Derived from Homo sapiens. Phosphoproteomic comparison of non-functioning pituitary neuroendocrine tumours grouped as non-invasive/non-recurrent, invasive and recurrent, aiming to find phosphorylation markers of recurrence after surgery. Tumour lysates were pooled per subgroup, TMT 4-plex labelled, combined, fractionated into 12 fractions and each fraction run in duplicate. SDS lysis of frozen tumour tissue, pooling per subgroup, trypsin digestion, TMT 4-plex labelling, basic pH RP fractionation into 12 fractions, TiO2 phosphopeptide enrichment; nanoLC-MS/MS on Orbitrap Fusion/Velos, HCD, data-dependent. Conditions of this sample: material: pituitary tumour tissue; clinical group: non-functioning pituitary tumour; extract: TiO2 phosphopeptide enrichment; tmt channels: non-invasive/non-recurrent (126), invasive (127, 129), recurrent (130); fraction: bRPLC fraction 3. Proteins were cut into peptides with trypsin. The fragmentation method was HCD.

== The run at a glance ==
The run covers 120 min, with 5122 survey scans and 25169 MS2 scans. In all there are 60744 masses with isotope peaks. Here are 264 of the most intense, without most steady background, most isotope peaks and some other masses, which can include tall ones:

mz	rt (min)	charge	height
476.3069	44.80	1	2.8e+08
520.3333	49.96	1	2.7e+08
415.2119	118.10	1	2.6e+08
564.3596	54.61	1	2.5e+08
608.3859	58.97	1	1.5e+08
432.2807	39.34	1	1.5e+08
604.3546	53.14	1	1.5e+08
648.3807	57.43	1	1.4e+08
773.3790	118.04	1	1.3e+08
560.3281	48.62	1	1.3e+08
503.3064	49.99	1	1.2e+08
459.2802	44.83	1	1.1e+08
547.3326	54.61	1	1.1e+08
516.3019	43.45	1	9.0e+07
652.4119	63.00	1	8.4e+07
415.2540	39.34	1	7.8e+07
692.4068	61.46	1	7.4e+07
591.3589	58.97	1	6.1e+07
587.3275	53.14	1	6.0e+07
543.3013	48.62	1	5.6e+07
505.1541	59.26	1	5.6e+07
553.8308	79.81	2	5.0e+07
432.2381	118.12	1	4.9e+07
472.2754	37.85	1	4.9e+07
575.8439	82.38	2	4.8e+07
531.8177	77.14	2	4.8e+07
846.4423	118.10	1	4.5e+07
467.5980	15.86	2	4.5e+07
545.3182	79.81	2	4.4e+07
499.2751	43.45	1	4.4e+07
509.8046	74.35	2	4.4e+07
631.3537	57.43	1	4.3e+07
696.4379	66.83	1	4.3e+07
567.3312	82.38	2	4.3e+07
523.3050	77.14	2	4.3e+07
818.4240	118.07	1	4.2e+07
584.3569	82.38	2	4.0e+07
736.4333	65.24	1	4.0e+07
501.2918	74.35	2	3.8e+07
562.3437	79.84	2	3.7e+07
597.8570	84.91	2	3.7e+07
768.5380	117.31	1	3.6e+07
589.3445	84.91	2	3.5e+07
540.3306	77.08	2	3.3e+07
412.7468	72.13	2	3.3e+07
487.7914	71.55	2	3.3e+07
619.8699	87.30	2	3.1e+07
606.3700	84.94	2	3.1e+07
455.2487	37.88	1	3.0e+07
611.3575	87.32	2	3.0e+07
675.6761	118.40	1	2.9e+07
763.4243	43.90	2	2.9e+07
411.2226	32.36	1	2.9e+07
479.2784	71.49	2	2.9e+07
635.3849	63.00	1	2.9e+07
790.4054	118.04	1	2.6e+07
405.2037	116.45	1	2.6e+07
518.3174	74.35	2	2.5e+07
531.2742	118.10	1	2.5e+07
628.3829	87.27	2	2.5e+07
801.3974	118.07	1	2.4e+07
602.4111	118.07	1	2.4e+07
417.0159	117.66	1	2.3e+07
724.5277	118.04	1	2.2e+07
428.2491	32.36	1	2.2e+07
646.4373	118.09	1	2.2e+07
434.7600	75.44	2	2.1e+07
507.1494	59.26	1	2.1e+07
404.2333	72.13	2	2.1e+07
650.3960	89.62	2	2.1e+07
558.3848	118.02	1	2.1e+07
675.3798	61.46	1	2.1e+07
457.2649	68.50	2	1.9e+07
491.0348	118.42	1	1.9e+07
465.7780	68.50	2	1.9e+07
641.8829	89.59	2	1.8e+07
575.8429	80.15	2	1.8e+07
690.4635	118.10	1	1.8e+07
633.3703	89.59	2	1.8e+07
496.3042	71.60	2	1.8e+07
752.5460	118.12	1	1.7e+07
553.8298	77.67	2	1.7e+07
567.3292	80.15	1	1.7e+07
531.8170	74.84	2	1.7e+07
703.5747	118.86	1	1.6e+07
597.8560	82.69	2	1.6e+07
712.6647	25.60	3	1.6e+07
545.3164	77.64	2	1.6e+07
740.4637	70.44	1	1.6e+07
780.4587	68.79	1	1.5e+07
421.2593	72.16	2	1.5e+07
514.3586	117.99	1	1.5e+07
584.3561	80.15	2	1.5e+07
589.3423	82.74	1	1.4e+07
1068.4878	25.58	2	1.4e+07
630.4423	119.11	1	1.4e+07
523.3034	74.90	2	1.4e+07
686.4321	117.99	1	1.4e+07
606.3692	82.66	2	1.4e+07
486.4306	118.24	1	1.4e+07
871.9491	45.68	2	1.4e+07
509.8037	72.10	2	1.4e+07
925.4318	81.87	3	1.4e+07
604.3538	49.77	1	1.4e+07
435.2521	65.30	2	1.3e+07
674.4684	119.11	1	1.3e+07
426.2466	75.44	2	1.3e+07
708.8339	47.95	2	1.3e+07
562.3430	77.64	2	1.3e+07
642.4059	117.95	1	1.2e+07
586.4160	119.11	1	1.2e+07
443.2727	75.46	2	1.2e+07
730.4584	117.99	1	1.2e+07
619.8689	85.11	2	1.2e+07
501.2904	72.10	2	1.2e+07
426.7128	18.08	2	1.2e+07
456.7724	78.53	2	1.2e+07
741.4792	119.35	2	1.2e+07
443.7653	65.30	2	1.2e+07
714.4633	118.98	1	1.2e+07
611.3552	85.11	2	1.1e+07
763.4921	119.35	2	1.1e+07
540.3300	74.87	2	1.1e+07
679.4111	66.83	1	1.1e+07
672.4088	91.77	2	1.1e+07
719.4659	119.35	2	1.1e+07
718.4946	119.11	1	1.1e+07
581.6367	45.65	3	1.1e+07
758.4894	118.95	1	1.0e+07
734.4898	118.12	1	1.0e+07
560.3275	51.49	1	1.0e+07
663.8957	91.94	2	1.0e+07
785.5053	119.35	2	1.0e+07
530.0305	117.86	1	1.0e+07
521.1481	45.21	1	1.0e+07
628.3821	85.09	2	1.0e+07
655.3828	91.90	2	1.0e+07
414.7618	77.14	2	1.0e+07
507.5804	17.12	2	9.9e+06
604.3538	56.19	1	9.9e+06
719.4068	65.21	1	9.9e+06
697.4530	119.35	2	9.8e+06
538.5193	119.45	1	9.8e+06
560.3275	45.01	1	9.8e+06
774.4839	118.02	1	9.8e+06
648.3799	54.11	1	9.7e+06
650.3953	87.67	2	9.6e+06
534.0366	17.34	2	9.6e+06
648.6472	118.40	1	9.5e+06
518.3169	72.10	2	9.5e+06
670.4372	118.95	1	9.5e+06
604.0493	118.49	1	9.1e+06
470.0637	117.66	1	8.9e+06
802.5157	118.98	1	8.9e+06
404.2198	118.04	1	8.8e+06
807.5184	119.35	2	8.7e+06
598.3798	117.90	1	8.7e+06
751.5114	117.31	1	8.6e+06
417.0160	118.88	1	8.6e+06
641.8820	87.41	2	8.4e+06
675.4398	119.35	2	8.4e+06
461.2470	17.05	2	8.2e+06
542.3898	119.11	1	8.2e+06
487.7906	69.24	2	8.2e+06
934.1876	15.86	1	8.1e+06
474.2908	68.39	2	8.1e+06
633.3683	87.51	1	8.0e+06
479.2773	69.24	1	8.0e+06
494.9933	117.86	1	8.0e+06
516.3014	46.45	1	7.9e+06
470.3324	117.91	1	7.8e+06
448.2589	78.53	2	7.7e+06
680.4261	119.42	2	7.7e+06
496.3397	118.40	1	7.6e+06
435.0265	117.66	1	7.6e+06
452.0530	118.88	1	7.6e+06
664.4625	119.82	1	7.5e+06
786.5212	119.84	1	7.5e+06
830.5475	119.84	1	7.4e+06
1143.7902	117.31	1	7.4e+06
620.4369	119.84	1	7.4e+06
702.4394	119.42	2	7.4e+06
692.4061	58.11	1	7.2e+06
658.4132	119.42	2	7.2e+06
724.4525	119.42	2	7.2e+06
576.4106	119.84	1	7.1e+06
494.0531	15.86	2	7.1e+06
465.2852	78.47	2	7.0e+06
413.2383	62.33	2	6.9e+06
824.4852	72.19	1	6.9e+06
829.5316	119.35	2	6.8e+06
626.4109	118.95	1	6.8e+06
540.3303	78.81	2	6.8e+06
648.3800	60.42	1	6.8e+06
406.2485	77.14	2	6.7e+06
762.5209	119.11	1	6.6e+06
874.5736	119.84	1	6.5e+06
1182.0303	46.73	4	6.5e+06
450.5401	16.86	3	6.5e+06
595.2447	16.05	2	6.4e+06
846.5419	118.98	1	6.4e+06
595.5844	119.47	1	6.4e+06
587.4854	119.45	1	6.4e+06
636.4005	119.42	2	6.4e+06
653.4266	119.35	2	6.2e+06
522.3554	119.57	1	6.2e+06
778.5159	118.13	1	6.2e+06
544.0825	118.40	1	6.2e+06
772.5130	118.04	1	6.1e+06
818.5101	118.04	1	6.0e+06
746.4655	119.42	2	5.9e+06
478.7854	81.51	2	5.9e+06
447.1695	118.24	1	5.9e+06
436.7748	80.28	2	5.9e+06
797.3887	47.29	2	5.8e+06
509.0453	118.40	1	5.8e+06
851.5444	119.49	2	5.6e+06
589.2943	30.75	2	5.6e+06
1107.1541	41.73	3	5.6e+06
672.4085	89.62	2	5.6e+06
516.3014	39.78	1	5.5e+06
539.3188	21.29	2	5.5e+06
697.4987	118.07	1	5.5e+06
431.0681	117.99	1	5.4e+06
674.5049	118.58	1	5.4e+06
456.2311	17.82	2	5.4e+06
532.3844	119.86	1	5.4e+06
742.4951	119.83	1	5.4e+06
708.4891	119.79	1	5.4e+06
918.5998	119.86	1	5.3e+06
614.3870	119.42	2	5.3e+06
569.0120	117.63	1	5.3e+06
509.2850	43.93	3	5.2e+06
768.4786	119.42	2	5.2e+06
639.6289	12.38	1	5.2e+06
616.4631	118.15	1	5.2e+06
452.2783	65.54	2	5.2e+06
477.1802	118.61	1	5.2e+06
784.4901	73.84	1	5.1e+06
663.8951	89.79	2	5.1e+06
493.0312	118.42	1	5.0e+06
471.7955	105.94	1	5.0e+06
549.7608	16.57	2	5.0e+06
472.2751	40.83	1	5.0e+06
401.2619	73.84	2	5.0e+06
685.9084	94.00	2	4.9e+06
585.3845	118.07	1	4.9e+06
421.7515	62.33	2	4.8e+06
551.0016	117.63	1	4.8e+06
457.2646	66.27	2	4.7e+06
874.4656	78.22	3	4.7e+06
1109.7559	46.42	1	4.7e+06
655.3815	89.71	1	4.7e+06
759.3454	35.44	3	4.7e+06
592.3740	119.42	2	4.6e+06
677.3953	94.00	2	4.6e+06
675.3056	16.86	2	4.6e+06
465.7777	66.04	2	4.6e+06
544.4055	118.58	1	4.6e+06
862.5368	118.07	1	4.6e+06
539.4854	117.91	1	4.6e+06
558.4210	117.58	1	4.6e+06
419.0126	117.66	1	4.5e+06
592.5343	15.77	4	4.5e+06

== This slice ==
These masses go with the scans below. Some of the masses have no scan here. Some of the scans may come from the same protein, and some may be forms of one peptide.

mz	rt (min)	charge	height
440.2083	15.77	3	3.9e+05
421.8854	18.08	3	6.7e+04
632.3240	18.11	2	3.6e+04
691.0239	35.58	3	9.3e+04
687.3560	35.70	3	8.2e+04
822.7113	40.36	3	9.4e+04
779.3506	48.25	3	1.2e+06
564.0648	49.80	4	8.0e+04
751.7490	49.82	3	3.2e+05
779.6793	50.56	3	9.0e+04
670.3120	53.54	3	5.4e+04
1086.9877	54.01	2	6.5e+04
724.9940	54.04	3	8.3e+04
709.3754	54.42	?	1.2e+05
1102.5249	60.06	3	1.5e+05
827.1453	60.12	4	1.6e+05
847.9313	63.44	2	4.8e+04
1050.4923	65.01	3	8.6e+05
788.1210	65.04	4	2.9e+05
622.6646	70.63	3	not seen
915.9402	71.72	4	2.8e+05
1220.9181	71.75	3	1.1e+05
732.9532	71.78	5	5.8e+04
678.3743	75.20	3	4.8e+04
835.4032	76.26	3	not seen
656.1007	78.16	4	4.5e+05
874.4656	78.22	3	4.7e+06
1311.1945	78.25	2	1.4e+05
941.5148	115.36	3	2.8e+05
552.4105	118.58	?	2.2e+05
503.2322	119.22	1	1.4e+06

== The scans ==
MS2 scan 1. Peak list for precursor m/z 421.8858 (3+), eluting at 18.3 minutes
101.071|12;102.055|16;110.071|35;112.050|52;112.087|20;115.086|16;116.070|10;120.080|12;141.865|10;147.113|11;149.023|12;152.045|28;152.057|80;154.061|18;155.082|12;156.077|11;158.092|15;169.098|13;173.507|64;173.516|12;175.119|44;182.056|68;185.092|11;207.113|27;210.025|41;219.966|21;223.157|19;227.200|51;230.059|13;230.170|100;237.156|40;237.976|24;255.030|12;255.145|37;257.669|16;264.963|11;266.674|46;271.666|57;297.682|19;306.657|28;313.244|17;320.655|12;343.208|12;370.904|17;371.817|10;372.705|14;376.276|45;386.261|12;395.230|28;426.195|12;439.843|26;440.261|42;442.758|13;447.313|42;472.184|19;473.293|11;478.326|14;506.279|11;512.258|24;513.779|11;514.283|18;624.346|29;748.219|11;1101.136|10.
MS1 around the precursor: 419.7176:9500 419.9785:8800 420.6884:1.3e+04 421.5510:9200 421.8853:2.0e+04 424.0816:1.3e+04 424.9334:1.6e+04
Suggested sequence: (tmt)-SRS(ph)PSPAPR [0.95]
Protein: Mitochondria-eating protein (SPATA18, Q8TC71)
Labelled peaks: y1 = 175.119, y3 = 343.208, y4 = 440.261, y6 = 624.346, b2²⁺ = 237.156, b3²⁺ = 320.655, y1-NH3 = 158.092, y2-NH3 = 255.145, b3-H3PO4²⁺ = 271.666, imm(R-NH3) = 112.087, intact tag = 230.170

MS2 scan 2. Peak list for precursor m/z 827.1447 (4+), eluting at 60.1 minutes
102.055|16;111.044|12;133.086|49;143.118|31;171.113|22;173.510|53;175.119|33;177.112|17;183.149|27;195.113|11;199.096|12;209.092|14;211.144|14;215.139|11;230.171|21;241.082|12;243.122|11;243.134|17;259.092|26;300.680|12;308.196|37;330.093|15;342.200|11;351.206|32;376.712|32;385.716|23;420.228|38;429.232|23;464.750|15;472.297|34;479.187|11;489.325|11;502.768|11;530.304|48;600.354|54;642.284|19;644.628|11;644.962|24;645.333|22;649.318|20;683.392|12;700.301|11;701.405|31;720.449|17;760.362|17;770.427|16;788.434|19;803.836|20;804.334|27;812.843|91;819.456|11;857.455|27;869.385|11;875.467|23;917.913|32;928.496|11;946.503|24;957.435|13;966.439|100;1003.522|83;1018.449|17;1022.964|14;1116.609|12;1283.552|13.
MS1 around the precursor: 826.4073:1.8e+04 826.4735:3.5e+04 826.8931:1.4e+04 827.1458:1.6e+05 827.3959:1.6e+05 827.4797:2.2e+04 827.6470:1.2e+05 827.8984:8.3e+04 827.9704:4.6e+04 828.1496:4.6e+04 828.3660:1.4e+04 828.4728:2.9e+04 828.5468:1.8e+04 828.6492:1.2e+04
Suggested sequence: (tmt)-ELQTSSAGLEEPPLPEDHQEEDDNLQR [0.99]
Protein: Evolutionarily conserved signaling intermediate in Toll pathway, mitochondrial (ECSIT, Q9BQ95)
Labelled peaks: y1 = 175.119, y4 = 530.304, y5 = 645.333, y6 = 760.362, y8 = 1018.449, y10 = 1283.552, y10²⁺ = 642.284, y13²⁺ = 812.843, y14²⁺ = 869.385, y15²⁺ = 917.913, y16²⁺ = 966.439, y16³⁺ = 644.628, b2 = 472.297, b3 = 600.354, b4 = 701.405, b5 = 788.434, b6 = 875.467, b7 = 946.503, b8 = 1003.522, b9 = 1116.609, y13-H2O²⁺ = 803.836, y13-NH3²⁺ = 804.334, y16-H2O²⁺ = 957.435, b4-H2O = 683.392, b5-H2O = 770.427, b6-H2O = 857.455, b7-H2O = 928.496, int GL-CO = 143.118, int GL = 171.113, int PL-CO = 183.149, int PP = 195.113, int PL = 211.144, int LE-CO = 215.139, int EE-H2O = 241.082, int LE = 243.134, int EE = 259.092, int PPL = 308.196, int PEDH = 479.187, int PPLPED = 649.318, imm(E) = 102.055, intact tag = 230.171, y16³⁺+i = 644.962

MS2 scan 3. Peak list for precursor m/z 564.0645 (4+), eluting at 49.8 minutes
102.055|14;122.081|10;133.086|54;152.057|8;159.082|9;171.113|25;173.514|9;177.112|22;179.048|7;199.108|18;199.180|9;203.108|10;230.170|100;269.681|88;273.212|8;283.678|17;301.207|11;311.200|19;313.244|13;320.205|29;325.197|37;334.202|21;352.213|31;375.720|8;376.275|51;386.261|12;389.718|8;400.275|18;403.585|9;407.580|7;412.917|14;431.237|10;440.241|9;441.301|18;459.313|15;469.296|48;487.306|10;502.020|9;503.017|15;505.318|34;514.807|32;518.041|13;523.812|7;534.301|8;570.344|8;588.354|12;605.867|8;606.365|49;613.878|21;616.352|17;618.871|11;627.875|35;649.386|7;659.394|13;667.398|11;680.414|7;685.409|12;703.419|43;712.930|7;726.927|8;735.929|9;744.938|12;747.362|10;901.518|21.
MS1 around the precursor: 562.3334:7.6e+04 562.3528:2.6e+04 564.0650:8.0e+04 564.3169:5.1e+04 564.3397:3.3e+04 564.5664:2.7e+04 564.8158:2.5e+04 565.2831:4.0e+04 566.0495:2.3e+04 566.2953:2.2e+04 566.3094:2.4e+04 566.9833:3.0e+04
Suggested sequence: (tmt)-AVS(ph)PTETK(tmt)PTPTEK(tmt) [0.99]
Protein: Titin (TTN, Q8WZ42)
Labelled peaks: y1 = 376.275, y2 = 505.318, y3 = 606.365, y4 = 703.419, y4²⁺ = 352.213, y6 = 901.518, y8²⁺ = 680.414, y9²⁺ = 744.938, b1 = 301.207, b2 = 400.275, y2-H2O = 487.306, y3-H2O = 588.354, y4-H2O = 685.409, y9-H2O²⁺ = 735.929, b3-H3PO4 = 469.296, b5-H3PO4 = 667.398, b5-H2O = 747.362, b8-H3PO4²⁺ = 627.875, b10-H3PO4²⁺ = 726.927, a1 = 273.212, imm(E) = 102.055, intact tag = 230.170

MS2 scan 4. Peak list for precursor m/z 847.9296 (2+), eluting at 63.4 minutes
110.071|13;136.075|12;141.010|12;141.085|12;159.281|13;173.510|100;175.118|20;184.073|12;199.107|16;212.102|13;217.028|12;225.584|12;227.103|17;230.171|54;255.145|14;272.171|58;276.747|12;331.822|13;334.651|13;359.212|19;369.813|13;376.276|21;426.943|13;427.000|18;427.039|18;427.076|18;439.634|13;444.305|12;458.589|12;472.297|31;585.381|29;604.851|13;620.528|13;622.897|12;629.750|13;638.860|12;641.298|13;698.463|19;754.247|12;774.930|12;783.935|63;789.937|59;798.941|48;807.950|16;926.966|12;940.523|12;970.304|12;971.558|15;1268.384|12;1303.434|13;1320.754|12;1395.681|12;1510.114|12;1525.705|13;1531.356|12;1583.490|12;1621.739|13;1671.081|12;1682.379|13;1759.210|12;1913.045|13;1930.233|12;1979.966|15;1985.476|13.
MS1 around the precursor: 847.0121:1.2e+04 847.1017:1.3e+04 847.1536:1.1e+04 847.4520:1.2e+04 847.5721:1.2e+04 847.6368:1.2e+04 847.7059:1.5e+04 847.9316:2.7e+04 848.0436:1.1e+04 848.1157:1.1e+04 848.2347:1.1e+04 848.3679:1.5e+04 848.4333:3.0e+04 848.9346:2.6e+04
Suggested sequence: (tmt)-ELILGSETPSS(ph)PR [0.80]; (tmt)-ELILGSET(ph)PSSPR [0.10]; (tmt)-ELILGSETPS(ph)SPR [0.05]
Protein: Adrenocortical dysplasia protein homolog (ACD, Q96AP0)
Labelled peaks (top candidate): y1 = 175.118, y2 = 272.171, b1 = 359.212, b2 = 472.297, b3 = 585.381, b4 = 698.463, b7 = 971.558, y2-NH3 = 255.145, a2 = 444.305, precursor-H3PO4²⁺ = 798.941, intact tag = 230.171

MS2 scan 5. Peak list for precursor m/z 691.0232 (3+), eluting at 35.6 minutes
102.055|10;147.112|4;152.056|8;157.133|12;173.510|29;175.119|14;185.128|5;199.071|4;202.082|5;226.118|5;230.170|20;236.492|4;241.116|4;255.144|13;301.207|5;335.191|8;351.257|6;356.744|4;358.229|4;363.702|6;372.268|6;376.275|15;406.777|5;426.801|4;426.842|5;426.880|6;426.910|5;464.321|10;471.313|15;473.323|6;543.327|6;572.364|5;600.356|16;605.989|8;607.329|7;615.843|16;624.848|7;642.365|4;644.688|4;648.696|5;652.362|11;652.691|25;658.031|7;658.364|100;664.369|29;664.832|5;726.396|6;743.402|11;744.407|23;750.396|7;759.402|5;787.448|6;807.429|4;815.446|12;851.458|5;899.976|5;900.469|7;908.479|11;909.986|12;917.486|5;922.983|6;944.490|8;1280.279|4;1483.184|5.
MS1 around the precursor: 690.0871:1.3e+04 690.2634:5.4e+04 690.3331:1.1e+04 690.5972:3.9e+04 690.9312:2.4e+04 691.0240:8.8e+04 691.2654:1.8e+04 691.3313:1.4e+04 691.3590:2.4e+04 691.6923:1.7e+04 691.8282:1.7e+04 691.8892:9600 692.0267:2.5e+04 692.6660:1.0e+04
Suggested sequence: (tmt)-K(tmt)RS(ph)SSEDAESLAPR [0.80]; (tmt)-K(tmt)RSSS(ph)EDAESLAPR [0.10]; (tmt)-K(tmt)RSS(ph)SEDAESLAPR [0.05]
Protein: La-related protein 7 (LARP7, Q4G0J3)
Labelled peaks (top candidate): y1 = 175.119, y5 = 543.327, y7 = 743.402, b2²⁺ = 372.268, b6²⁺ = 607.329, b7²⁺ = 664.832, y2-NH3 = 255.144, b3-H3PO4²⁺ = 406.777, b7-H3PO4²⁺ = 615.843, b10-H3PO4²⁺ = 759.402, b12-H3PO4²⁺ = 851.458, b13-H3PO4²⁺ = 899.976, precursor-H3PO4³⁺ = 658.364, imm(E) = 102.055, intact tag = 230.170

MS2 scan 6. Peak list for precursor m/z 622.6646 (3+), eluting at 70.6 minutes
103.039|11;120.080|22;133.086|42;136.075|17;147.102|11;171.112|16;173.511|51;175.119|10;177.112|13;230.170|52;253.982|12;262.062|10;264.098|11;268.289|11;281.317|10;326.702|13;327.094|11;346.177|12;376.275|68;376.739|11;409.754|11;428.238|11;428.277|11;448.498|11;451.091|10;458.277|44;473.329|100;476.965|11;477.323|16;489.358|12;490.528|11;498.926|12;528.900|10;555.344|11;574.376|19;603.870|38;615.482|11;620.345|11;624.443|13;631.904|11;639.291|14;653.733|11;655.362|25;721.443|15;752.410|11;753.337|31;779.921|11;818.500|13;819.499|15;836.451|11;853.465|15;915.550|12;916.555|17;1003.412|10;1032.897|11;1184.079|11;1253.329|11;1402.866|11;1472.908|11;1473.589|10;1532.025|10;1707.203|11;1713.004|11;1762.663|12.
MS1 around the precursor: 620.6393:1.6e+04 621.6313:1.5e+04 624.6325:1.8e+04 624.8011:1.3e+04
Suggested sequence: (tmt)-S(ph)LENPTPPFTPK(tmt) [0.99]
Protein: Rho guanine nucleotide exchange factor 11 (ARHGEF11, O15085)
Labelled peaks: y1 = 376.275, y2 = 473.329, y3 = 574.376, y4 = 721.443, y5 = 818.500, y5²⁺ = 409.754, y6 = 915.550, y6²⁺ = 458.277, b3 = 639.291, b4 = 753.337, b4-H3PO4 = 655.362, b5-H3PO4 = 752.410, b6-H3PO4 = 853.465, int PFT = 346.177, imm(F) = 120.080, intact tag = 230.170

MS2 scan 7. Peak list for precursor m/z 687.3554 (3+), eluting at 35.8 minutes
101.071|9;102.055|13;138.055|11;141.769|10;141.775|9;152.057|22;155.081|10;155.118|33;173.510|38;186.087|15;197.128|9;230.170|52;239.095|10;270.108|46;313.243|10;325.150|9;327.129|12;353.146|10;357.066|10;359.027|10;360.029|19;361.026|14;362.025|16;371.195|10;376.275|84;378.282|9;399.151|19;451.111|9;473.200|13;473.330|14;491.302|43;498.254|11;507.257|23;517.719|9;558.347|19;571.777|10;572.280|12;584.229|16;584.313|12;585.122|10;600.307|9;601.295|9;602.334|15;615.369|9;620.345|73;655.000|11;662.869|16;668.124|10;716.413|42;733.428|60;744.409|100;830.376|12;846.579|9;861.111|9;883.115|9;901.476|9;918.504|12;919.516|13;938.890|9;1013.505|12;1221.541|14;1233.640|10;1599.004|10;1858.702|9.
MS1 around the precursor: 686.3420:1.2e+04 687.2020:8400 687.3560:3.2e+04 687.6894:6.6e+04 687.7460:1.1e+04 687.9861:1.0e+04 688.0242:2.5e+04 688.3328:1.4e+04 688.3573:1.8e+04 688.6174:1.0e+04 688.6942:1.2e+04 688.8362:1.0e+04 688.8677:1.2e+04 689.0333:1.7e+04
Suggested sequence: K(tmt)AEGEPGDEGQLEDK(tmt) [0.90]; (tmt)-KAEGEPGDEGQLEDK(tmt) [0.05]
Protein: Transcription elongation factor A protein-like 6 (TCEAL6, Q6IPX3)
Labelled peaks (top candidate): y1 = 376.275, y2 = 491.302, y3 = 620.345, y4 = 733.428, y6 = 918.504, b3 = 558.347, b4 = 615.369, b5 = 744.409, b8 = 1013.505, b8²⁺ = 507.257, b9²⁺ = 571.777, y3-H2O = 602.334, y6-NH3 = 901.476, y9-H2O²⁺ = 601.295, b8-H2O²⁺ = 498.254, a5 = 716.413, int PG = 155.081, int GQ = 186.087, int PGD = 270.108, int QLE = 371.195, int EPGD = 399.151, int PGDEGQ = 584.229, imm(Q) = 101.071, imm(E) = 102.055, intact tag = 230.170, b9²⁺+i = 572.280, y6+i = 919.516

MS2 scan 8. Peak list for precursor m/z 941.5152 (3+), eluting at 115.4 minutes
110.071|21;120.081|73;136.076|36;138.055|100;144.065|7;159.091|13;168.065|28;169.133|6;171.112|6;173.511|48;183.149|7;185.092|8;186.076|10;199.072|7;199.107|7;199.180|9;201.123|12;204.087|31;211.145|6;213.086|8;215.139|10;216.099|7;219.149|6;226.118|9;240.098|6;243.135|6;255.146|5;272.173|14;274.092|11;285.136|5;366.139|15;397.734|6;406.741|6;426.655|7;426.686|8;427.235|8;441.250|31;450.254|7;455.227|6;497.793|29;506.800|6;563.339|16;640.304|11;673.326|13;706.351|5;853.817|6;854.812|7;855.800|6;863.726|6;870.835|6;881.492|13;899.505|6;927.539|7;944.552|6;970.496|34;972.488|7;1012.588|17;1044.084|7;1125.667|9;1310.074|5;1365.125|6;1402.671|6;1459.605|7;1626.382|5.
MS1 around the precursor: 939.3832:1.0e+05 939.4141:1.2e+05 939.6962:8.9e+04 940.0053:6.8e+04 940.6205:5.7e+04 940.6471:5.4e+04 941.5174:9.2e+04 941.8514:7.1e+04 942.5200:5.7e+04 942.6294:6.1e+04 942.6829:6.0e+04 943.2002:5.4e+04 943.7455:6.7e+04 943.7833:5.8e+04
Suggested sequence: (tmt)-LPEGSVSLIILLTDGDPTVGETNPR [0.90]
Protein: Inter-alpha-trypsin inhibitor heavy chain H4 (ITIH4, Q14624)
Labelled peaks: y2 = 272.173, y6 = 673.326, y9 = 970.496, b7 = 899.505, b8 = 1012.588, b9 = 1125.667, y2-NH3 = 255.146, b7-H2O = 881.492

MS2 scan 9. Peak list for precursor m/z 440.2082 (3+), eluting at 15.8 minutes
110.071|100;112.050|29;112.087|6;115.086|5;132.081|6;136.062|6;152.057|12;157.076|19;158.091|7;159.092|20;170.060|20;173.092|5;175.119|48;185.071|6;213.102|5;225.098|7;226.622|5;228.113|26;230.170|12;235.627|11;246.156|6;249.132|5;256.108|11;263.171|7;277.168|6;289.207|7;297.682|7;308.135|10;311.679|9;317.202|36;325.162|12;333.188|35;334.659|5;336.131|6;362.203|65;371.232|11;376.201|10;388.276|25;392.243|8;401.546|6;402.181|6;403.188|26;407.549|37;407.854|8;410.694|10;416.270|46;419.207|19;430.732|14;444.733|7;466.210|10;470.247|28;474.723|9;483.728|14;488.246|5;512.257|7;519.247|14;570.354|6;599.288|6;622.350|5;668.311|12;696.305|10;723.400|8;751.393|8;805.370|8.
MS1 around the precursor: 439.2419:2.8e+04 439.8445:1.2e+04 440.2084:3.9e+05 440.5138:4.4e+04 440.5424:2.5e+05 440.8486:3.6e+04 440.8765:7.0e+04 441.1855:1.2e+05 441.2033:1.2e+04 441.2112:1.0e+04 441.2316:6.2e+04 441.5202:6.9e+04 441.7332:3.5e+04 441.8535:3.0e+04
Suggested sequence: (tmt)-SVHS(ph)EHSAR [0.99]
Protein: Protein transport protein Sec16A (SEC16A, O15027)
Labelled peaks: y1 = 175.119, y2 = 246.156, y3 = 333.188, y4 = 470.247, y4²⁺ = 235.627, y5 = 599.288, b1 = 317.202, b2 = 416.270, b3²⁺ = 277.168, y1-NH3 = 158.091, y4-H2O²⁺ = 226.622, y6-H3PO4 = 668.311, y6-H3PO4²⁺ = 334.659, y7-H3PO4 = 805.370, y7-H3PO4²⁺ = 403.188, b4-H3PO4 = 622.350, b4-H3PO4²⁺ = 311.679, b5-H3PO4 = 751.393, b5-H3PO4²⁺ = 376.201, b6-H3PO4²⁺ = 444.733, b7-H3PO4²⁺ = 488.246, a1 = 289.207, a2 = 388.276, precursor-H3PO4³⁺ = 407.549, int HS = 225.098, imm(H) = 110.071, imm(R-NH3) = 112.087, intact tag = 230.170

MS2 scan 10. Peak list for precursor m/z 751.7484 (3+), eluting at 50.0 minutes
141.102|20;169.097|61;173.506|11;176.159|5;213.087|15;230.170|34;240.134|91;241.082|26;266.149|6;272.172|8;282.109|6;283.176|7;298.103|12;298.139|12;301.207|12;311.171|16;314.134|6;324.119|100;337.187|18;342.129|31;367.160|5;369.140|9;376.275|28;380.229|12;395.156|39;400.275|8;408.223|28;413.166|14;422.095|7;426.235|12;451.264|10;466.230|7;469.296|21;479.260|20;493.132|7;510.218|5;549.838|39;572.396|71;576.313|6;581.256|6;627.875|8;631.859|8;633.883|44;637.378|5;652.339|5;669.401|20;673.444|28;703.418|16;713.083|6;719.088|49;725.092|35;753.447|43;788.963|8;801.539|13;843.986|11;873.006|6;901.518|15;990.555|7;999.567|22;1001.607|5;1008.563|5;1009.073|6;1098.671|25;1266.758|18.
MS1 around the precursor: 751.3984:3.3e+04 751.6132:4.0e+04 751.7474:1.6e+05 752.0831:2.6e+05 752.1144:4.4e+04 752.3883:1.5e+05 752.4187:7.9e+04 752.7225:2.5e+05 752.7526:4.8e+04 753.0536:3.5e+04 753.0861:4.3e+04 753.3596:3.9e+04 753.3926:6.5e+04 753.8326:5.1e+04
Same neutral mass as scan 3, in a different charge state and at about the same time. Recurring here: scan 3's b1, b2, y1, y4 and y6.
Suggested sequence: (tmt)-AVS(ph)PTETK(tmt)PTPTEK(tmt) [0.90]
Protein: Titin (TTN, Q8WZ42)
Labelled peaks: y1 = 376.275, y4 = 703.418, y6 = 901.518, y6²⁺ = 451.264, y11²⁺ = 843.986, b1 = 301.207, b2 = 400.275, b3-H3PO4 = 469.296, b8-H3PO4²⁺ = 627.875, precursor-H3PO4³⁺ = 719.088, intact tag = 230.170

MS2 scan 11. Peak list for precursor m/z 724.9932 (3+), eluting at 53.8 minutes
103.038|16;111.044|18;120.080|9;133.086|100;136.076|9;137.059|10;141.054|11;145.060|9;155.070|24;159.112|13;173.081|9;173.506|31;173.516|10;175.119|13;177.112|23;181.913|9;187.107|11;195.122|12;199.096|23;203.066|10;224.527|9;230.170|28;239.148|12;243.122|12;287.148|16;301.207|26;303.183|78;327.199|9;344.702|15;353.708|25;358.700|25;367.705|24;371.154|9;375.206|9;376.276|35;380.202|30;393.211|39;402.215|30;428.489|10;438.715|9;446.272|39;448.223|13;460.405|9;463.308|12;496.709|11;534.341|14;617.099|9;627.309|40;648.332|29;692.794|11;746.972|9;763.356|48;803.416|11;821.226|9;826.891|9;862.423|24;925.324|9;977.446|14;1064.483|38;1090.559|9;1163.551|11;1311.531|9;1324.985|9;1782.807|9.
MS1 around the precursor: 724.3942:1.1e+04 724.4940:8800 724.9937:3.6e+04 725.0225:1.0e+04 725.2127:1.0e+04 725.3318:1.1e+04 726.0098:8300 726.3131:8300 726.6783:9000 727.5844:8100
Suggested sequence: (tmt)-APC(cam)S(ph)PTSVSDVDSDALSR [0.95]
Protein: Kinase non-catalytic C-lobe domain-containing protein 1 (KNDC1, Q76NI1)
Labelled peaks: y1 = 175.119, y4 = 446.272, y6 = 648.332, y7 = 763.356, y8 = 862.423, y9 = 977.446, y10 = 1064.483, y11 = 1163.551, b1 = 301.207, b4-H3PO4 = 627.309, intact tag = 230.170

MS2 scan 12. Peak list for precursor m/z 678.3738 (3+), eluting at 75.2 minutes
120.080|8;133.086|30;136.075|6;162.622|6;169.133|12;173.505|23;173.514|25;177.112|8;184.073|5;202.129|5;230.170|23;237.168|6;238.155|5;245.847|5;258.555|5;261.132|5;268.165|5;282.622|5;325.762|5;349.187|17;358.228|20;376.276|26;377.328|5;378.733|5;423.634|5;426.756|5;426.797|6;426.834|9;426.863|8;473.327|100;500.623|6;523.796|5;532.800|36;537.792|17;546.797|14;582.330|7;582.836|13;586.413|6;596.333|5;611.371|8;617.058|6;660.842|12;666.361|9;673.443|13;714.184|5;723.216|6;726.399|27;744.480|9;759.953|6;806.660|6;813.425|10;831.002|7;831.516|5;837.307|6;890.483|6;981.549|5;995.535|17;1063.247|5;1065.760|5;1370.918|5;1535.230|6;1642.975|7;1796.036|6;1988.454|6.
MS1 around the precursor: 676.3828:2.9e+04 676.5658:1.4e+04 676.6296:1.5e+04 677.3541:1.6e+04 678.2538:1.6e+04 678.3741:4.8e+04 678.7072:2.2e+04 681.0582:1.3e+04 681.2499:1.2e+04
Suggested sequence: (tmt)-QPGVDSLS(ph)PVASLPK(tmt) [0.95]
Protein: Zinc finger MYM-type protein 2 (ZMYM2, Q9UBW7)
Labelled peaks: y1 = 376.276, y2 = 473.327, y2²⁺ = 237.168, y3 = 586.413, y4 = 673.443, y5 = 744.480, b1 = 358.228, b4 = 611.371, b5 = 726.399, b6 = 813.425, b8-H3PO4 = 995.535, int PVA = 268.165, intact tag = 230.170

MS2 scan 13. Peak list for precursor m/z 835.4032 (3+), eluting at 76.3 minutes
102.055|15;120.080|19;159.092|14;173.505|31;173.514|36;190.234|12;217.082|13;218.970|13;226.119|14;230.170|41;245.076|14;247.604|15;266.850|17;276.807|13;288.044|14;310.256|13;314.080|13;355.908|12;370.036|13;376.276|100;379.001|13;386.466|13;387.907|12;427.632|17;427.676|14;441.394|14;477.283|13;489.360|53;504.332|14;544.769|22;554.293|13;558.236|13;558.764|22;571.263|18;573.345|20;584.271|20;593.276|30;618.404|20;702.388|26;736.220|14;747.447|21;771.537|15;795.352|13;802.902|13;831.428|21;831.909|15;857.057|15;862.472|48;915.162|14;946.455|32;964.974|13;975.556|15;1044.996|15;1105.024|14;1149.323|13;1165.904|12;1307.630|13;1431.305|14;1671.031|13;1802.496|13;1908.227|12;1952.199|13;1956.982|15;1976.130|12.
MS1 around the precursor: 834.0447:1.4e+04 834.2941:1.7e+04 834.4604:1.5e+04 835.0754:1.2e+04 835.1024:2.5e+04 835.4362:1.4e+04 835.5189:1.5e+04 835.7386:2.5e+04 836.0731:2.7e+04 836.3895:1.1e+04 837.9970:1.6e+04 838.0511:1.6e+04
Suggested sequence: (tmt)-ITEEEDS(ph)TSEVLDEELK(tmt) [0.65]; (tmt)-ITEEEDST(ph)SEVLDEELK(tmt) [0.20]; (tmt)-ITEEEDSTS(ph)EVLDEELK(tmt) [0.15]
Protein: Soluble lamin-associated protein of 75 kDa (FAM169A, Q9Y6X4)
Labelled peaks (top candidate): y1 = 376.276, y2 = 489.360, y3 = 618.404, y4 = 747.447, y5 = 862.472, y6 = 975.556, b3 = 573.345, b4 = 702.388, b5 = 831.428, b6 = 946.455, imm(E) = 102.055, intact tag = 230.170

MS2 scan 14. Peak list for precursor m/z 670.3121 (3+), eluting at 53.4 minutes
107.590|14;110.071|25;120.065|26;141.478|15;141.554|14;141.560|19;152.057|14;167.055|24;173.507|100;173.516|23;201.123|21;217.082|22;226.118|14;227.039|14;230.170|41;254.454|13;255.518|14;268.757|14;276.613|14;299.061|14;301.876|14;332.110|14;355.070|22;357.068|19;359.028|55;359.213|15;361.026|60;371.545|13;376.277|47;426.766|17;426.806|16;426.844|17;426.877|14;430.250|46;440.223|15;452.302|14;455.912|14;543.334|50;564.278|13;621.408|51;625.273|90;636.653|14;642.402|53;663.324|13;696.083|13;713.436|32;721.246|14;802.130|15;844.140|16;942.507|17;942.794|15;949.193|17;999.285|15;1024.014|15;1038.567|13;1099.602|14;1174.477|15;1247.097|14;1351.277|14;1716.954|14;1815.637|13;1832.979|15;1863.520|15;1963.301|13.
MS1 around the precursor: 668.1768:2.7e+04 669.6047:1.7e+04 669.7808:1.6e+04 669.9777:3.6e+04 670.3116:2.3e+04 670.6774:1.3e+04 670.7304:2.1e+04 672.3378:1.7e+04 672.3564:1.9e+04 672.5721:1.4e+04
Suggested sequence: (tmt)-EALVANDSENSADLDDT at M+1 [0.90]
Protein: Serine/threonine-protein phosphatase 2A regulatory subunit B'' subunit gamma (PPP2R3C, Q969Q6)
Labelled peaks: y1 = 120.065, b1 = 359.213, b2 = 430.250, b3 = 543.334, b4 = 642.402, b5 = 713.436, b7 = 942.507, y2-H2O = 217.082, y3-H2O = 332.110, intact tag = 230.170

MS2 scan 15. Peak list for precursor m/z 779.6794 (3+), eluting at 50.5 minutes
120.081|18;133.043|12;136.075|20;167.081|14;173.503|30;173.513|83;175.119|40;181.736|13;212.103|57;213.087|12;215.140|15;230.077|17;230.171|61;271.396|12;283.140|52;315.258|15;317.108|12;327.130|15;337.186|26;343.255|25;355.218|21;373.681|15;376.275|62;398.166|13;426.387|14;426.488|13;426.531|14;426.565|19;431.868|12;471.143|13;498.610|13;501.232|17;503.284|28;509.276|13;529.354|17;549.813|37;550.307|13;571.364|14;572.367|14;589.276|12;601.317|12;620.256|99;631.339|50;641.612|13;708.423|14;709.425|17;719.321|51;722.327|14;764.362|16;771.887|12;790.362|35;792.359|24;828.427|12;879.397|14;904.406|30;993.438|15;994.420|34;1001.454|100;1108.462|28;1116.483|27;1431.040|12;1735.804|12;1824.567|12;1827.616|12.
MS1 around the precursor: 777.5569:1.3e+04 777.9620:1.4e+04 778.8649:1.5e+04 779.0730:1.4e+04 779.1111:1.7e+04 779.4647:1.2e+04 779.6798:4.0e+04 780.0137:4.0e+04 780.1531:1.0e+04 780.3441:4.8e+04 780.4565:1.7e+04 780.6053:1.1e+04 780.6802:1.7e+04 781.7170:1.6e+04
Suggested sequence: (tmt)-LC(cam)Q(deam)C(cam)SDNIDPNAVGNC(cam)NR [0.50]; (tmt)-LC(cam)QC(cam)SDN(deam)IDPNAVGNC(cam)NR [0.45]
Protein: Laminin subunit gamma-1 (LAMC1, P11047)
Labelled peaks (top candidate): y1 = 175.119, y5 = 620.256, y6 = 719.321, y7 = 790.362, y8 = 904.406, y9 = 1001.454, y9²⁺ = 501.232, y10 = 1116.483, b1 = 343.255, b2 = 503.284, b4 = 792.359, b5 = 879.397, b6 = 994.420, b7 = 1108.462, a1 = 315.258, a4 = 764.362, int PNA = 283.140, int SDN = 317.108, int DPN = 327.130, int DPNA = 398.166, imm(C(cam)) = 133.043, intact tag = 230.171

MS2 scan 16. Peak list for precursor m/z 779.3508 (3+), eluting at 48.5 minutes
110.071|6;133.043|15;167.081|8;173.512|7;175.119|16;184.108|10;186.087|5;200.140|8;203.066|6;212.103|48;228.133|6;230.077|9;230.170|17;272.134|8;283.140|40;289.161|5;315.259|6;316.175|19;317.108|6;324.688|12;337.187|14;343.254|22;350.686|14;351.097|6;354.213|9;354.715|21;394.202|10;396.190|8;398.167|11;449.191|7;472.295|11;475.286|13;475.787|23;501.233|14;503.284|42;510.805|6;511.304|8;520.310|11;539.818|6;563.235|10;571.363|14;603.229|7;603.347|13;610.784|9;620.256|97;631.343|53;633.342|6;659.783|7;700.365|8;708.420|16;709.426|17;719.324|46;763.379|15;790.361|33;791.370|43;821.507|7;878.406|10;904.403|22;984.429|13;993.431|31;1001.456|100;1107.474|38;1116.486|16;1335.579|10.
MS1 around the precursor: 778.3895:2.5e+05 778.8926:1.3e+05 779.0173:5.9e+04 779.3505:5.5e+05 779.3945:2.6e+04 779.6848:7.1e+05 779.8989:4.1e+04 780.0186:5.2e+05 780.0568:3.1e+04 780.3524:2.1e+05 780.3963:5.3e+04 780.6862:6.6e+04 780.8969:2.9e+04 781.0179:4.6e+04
Suggested sequence: (tmt)-LC(cam)QC(cam)SDNIDPNAVGNC(cam)NR [0.99]
Protein: Laminin subunit gamma-1 (LAMC1, P11047)
Labelled peaks: y1 = 175.119, y2 = 289.161, y3 = 449.191, y4 = 563.235, y5 = 620.256, y6 = 719.324, y7 = 790.361, y8 = 904.403, y9 = 1001.456, y9²⁺ = 501.233, y10 = 1116.486, b1 = 343.254, b2 = 503.284, b3 = 631.343, b4 = 791.370, b5 = 878.406, b6 = 993.431, b7 = 1107.474, b9 = 1335.579, y2-NH3 = 272.134, y5-NH3 = 603.229, y9-NH3 = 984.429, a1 = 315.259, a2 = 475.286, a3 = 603.347, a4 = 763.379, int PN-CO = 184.108, int NA = 186.087, int NI-CO = 200.140, int SD = 203.066, int PN = 212.103, int NI = 228.133, int DN = 230.077, int PNA = 283.140, int SDN = 317.108, int DPNA = 398.167, imm(C(cam)) = 133.043, intact tag = 230.170

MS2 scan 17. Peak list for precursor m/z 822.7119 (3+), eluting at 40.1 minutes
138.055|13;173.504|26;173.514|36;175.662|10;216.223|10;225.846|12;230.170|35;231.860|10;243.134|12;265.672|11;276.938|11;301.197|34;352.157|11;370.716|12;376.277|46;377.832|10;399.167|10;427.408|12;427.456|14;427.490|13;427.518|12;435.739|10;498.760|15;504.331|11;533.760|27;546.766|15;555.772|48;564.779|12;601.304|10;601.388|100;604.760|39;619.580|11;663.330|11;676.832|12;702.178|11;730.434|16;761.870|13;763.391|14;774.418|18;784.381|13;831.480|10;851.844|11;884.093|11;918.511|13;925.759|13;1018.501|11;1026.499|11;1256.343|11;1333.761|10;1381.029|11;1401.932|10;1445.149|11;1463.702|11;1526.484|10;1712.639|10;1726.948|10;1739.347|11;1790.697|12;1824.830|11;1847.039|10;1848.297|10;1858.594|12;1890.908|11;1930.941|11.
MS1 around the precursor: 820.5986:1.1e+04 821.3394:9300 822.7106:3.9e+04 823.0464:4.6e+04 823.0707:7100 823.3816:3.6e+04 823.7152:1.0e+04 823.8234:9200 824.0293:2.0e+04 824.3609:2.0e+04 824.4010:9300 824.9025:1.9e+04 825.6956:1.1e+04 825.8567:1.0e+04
Suggested sequence: (tmt)-SRPTS(ph)EGS(ph)DIESTEPQK(tmt) [0.60]; (tmt)-S(ph)RPTSEGS(ph)DIESTEPQK(tmt) [0.20]; (tmt)-SRPT(ph)SEGS(ph)DIESTEPQK(tmt) [0.15]
Protein: La-related protein 7 (LARP7, Q4G0J3)
Labelled peaks (top candidate): y1 = 376.277, y2 = 504.331, y3 = 601.388, y3²⁺ = 301.197, y4 = 730.434, y5 = 831.480, y6 = 918.511, b5-H3PO4²⁺ = 370.716, b9-H3PO4²⁺ = 604.760, intact tag = 230.170

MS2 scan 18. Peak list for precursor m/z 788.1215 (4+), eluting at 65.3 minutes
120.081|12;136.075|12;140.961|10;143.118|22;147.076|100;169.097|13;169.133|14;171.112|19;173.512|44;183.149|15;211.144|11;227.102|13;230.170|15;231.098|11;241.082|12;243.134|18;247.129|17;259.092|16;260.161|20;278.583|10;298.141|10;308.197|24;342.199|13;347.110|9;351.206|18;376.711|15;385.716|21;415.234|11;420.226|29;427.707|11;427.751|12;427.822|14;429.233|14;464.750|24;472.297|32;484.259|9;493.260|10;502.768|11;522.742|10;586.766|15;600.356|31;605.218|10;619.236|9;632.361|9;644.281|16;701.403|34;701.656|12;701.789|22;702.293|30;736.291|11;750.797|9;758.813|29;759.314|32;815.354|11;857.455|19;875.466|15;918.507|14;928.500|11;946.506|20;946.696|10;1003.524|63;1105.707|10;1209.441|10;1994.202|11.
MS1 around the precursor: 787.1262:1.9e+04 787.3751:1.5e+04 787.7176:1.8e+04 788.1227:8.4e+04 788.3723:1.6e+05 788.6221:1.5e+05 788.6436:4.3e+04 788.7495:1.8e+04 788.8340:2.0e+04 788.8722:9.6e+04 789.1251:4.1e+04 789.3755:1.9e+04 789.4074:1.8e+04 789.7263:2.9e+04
Against scan 2, this peptide measures about 156.09 Da lighter. Shared peaks include scan 2's b2, b3, b4, b6, b7 and b8.
Suggested sequence: (tmt)-ELQTSSAGLEEPPLPEDHQEEDDNLQ [0.90]
Protein: Evolutionarily conserved signaling intermediate in Toll pathway, mitochondrial (ECSIT, Q9BQ95)
Labelled peaks: y1 = 147.076, y2 = 260.161, b2 = 472.297, b3 = 600.356, b4 = 701.403, b6 = 875.466, b7 = 946.506, b8 = 1003.524, y2-NH3 = 243.134, b6-H2O = 857.455, b7-H2O = 928.500, a7 = 918.507, int PPL = 308.197, int PEDHQE = 736.291, intact tag = 230.170

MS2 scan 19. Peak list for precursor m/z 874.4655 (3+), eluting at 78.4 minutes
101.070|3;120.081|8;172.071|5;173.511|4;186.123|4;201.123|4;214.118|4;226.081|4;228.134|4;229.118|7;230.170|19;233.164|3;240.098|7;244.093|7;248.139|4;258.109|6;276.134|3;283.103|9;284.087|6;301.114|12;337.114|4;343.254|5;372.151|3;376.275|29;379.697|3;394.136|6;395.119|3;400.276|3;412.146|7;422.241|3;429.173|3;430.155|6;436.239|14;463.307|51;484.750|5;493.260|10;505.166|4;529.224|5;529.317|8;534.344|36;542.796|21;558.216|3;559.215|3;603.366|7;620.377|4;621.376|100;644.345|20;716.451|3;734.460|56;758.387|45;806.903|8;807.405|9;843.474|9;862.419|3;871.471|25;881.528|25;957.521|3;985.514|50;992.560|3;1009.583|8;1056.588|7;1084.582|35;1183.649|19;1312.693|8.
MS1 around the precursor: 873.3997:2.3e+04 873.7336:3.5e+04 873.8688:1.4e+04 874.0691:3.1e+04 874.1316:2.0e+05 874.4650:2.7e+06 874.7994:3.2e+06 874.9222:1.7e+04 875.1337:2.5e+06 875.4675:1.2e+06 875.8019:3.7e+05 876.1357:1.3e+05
Suggested sequence: (tmt)-LGEDNINVVEGNEQFISASK(tmt) [0.99]
Protein: Serine protease 1 (PRSS1, P00760, Bos taurus), a common contaminant
Labelled peaks: y1 = 376.275, y2 = 463.307, y3 = 534.344, y4 = 621.376, y5 = 734.460, y6 = 881.528, y7 = 1009.583, b1 = 343.254, b2 = 400.276, b3 = 529.317, b4 = 644.345, b5 = 758.387, b6 = 871.471, b7 = 985.514, b8 = 1084.582, b9 = 1183.649, b10 = 1312.693, y4-H2O = 603.366, y5-H2O = 716.451, y7-NH3 = 992.560, a6 = 843.474, a7 = 957.521, a8 = 1056.588, int GN = 172.071, int NV-CO = 186.123, int IS = 201.123, int NV = 214.118, int NE-H2O = 226.081, int NI = 228.134, int VE = 229.118, int EQ-H2O = 240.098, int NE = 244.093, int QF-CO = 248.139, int EQ = 258.109, int QF = 276.134, int EGN-H2O = 283.103, int EGN = 301.114, int NEQ = 372.151, int GNEQ = 429.173, int EGNE = 430.155, imm(Q) = 101.070, imm(F) = 120.081, intact tag = 230.170

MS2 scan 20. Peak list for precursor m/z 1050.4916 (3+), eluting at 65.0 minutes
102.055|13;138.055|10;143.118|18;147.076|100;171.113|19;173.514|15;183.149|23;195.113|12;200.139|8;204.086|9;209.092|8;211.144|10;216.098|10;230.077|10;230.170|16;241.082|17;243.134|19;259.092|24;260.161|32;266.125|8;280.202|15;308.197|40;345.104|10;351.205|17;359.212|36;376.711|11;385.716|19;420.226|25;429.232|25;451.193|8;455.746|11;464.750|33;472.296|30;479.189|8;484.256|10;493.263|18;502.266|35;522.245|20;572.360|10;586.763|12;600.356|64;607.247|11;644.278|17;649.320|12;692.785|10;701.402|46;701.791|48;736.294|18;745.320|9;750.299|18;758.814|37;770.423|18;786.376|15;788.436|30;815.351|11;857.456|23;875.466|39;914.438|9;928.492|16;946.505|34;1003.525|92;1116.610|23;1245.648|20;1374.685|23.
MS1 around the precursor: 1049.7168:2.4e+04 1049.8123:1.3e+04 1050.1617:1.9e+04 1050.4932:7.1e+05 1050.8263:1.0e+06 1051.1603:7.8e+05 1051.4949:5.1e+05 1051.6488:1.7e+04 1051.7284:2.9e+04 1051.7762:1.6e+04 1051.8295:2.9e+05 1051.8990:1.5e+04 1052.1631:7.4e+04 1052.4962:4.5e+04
Same neutral mass as scan 18, in a different charge state and at about the same time. Recurring here: that scan's b2, b3, b4, b6, b7, b8, y1 and y2.
Suggested sequence: (tmt)-ELQTSSAGLEEPPLPEDHQEEDDNLQ [0.99]
Protein: Evolutionarily conserved signaling intermediate in Toll pathway, mitochondrial (ECSIT, Q9BQ95)
Labelled peaks: y1 = 147.076, y2 = 260.161, b1 = 359.212, b2 = 472.296, b3 = 600.356, b4 = 701.402, b5 = 788.436, b6 = 875.466, b7 = 946.505, b8 = 1003.525, b9 = 1116.610, b10 = 1245.648, b11 = 1374.685, y2-NH3 = 243.134, b5-H2O = 770.423, b6-H2O = 857.456, b7-H2O = 928.492, a3 = 572.360, int GL-CO = 143.118, int GL = 171.113, int PL-CO = 183.149, int PP = 195.113, int PL = 211.144, int SAG = 216.098, int DN = 230.077, int EE-H2O = 241.082, int EE = 259.092, int HQ = 266.125, int PPL = 308.197, int DDN = 345.104, int PEDH = 479.189, int PEDHQ = 607.247, int PPLPED = 649.320, int PEDHQE = 736.294, imm(E) = 102.055, intact tag = 230.170

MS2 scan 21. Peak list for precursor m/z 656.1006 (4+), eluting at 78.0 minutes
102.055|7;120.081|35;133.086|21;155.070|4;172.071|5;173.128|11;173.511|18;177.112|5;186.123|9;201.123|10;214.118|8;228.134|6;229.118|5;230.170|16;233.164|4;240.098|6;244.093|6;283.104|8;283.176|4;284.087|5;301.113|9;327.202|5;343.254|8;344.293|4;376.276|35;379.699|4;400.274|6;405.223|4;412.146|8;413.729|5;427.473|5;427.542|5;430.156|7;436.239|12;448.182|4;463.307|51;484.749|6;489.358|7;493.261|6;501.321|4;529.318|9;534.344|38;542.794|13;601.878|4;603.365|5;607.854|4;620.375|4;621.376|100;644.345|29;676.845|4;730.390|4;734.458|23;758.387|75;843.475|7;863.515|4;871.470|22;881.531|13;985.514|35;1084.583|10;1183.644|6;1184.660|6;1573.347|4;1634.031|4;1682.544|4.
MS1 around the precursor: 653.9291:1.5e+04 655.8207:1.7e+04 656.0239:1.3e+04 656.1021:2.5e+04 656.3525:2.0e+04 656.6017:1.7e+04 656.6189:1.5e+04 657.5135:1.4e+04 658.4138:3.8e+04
The same neutral mass as scan 19, at another charge and at about the same time. Recurring here: that scan's b8, b9, y1, y2, y3, y4, y5 and y6.
Suggested sequence: (tmt)-LGEDNINVVEGNEQFISASK(tmt) [0.99]
Protein: Serine protease 1 (PRSS1, P00760, Bos taurus), a common contaminant
Labelled peaks: y1 = 376.276, y2 = 463.307, y3 = 534.344, y4 = 621.376, y5 = 734.458, y6 = 881.531, b1 = 343.254, b2 = 400.274, b3 = 529.318, b4 = 644.345, b5 = 758.387, b6 = 871.470, b7 = 985.514, b8 = 1084.583, b9 = 1183.644, y4-H2O = 603.365, y6-H2O = 863.515, a3 = 501.321, a5 = 730.390, a6 = 843.475, int GN = 172.071, int IS-CO = 173.128, int NV-CO = 186.123, int IS = 201.123, int NV = 214.118, int NI = 228.134, int VE = 229.118, int NE = 244.093, int EGN-H2O = 283.104, int EGN = 301.113, int INV = 327.202, int EGNE = 430.156, imm(E) = 102.055, imm(F) = 120.081, intact tag = 230.170

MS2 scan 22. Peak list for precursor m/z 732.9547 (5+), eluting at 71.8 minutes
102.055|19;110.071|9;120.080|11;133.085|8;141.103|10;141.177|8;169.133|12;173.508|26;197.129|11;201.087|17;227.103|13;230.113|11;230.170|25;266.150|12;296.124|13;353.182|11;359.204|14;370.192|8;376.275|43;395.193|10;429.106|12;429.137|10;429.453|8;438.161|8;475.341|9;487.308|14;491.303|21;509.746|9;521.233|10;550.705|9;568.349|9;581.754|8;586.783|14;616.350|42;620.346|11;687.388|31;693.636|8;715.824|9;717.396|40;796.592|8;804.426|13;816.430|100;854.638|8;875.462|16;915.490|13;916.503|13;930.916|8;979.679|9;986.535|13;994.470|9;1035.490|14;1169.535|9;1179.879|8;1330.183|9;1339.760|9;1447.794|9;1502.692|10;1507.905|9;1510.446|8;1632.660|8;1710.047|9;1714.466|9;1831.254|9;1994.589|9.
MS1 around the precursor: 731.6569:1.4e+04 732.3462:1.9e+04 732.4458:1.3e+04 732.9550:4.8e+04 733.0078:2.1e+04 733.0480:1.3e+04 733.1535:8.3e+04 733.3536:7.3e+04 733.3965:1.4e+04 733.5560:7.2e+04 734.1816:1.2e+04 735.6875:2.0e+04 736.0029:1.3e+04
Suggested sequence: (tmt)-VSAEAEVAPVS(ph)PEVTQEVVEEHC(cam)ASPEDK(tmt) [0.90]; (tmt)-VSAEAEVAPVSPEVT(ph)QEVVEEHC(cam)ASPEDK(tmt) [0.10]
Protein: Microtubule-associated protein 1B (MAP1B, P46821)
Labelled peaks (top candidate): y1 = 376.275, y2 = 491.303, y3 = 620.346, y4 = 717.396, y4²⁺ = 359.204, y5 = 804.426, y6 = 875.462, y7 = 1035.490, y8²⁺ = 586.783, y10²⁺ = 715.824, b3 = 487.308, b4 = 616.350, b5 = 687.388, b6 = 816.430, b7 = 915.490, b8 = 986.535, int PV-CO = 169.133, int PV = 197.129, int AE = 201.087, int PE = 227.103, int TQ = 230.113, imm(E) = 102.055, imm(H) = 110.071, intact tag = 230.170

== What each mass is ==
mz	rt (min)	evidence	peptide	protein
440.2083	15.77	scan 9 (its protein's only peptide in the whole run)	(tmt)-SVHS(ph)EHSAR	SEC16A (rests on one peptide)
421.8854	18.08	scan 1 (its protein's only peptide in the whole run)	(tmt)-SRS(ph)PSPAPR	SPATA18 (rests on one peptide)
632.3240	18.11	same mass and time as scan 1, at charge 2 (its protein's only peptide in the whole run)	(tmt)-SRS(ph)PSPAPR	SPATA18 (rests on one peptide)
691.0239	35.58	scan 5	(tmt)-K(tmt)RS(ph)SSEDAESLAPR (site uncertain)	LARP7
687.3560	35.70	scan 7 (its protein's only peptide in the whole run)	K(tmt)AEGEPGDEGQLEDK(tmt) (site uncertain)	TCEAL6 (rests on one peptide)
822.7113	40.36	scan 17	(tmt)-SRPTS(ph)EGS(ph)DIESTEPQK(tmt) (site uncertain)	LARP7
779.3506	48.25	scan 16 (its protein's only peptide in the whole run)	(tmt)-LC(cam)QC(cam)SDNIDPNAVGNC(cam)NR	LAMC1 (rests on one peptide)
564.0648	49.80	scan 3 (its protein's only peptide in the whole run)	(tmt)-AVS(ph)PTETK(tmt)PTPTEK(tmt)	TTN (rests on one peptide)
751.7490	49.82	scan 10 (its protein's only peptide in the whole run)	(tmt)-AVS(ph)PTETK(tmt)PTPTEK(tmt)	TTN (rests on one peptide)
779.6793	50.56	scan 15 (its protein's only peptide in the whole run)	(tmt)-LC(cam)Q(deam)C(cam)SDNIDPNAVGNC(cam)NR (site uncertain)	LAMC1 (rests on one peptide)
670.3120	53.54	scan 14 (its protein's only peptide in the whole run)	(tmt)-EALVANDSENSADLDDT at M+1	PPP2R3C (rests on one peptide)
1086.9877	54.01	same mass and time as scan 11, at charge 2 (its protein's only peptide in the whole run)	(tmt)-APC(cam)S(ph)PTSVSDVDSDALSR	KNDC1 (rests on one peptide)
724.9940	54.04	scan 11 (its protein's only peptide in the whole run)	(tmt)-APC(cam)S(ph)PTSVSDVDSDALSR	KNDC1 (rests on one peptide)
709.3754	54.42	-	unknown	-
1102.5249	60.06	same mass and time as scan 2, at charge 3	(tmt)-ELQTSSAGLEEPPLPEDHQEEDDNLQR	ECSIT
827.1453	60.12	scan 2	(tmt)-ELQTSSAGLEEPPLPEDHQEEDDNLQR	ECSIT
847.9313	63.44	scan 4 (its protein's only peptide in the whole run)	(tmt)-ELILGSETPSS(ph)PR (site uncertain)	ACD (rests on one peptide)
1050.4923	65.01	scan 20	(tmt)-ELQTSSAGLEEPPLPEDHQEEDDNLQ	ECSIT
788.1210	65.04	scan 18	(tmt)-ELQTSSAGLEEPPLPEDHQEEDDNLQ	ECSIT
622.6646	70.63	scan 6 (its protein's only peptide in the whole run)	(tmt)-S(ph)LENPTPPFTPK(tmt)	ARHGEF11 (rests on one peptide)
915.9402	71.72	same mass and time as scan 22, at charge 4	(tmt)-VSAEAEVAPVS(ph)PEVTQEVVEEHC(cam)ASPEDK(tmt) (site uncertain)	MAP1B
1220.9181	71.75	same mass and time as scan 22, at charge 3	(tmt)-VSAEAEVAPVS(ph)PEVTQEVVEEHC(cam)ASPEDK(tmt) (site uncertain)	MAP1B
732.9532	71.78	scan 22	(tmt)-VSAEAEVAPVS(ph)PEVTQEVVEEHC(cam)ASPEDK(tmt) (site uncertain)	MAP1B
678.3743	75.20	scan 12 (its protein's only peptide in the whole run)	(tmt)-QPGVDSLS(ph)PVASLPK(tmt)	ZMYM2 (rests on one peptide)
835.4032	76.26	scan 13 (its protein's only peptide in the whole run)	(tmt)-ITEEEDS(ph)TSEVLDEELK(tmt) (site uncertain)	FAM169A (rests on one peptide)
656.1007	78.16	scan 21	(tmt)-LGEDNINVVEGNEQFISASK(tmt)	PRSS1 of Bos taurus, a contaminant
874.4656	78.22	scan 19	(tmt)-LGEDNINVVEGNEQFISASK(tmt)	PRSS1 of Bos taurus, a contaminant
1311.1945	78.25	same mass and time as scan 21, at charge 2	(tmt)-LGEDNINVVEGNEQFISASK(tmt)	PRSS1 of Bos taurus, a contaminant
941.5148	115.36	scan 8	(tmt)-LPEGSVSLIILLTDGDPTVGETNPR	ITIH4
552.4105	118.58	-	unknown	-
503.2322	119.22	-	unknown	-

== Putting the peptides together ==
- Scans 2, 18 and 20: 2 peptides of Evolutionarily conserved signaling intermediate in Toll pathway, mitochondrial (ECSIT, Q9BQ95). These scans cover residues 399-425 of its 431 residues.
- Scans 5 and 17: 2 peptides of La-related protein 7 (LARP7, Q4G0J3). These scans cover residues 254-270 and 296-309 of its 582 residues.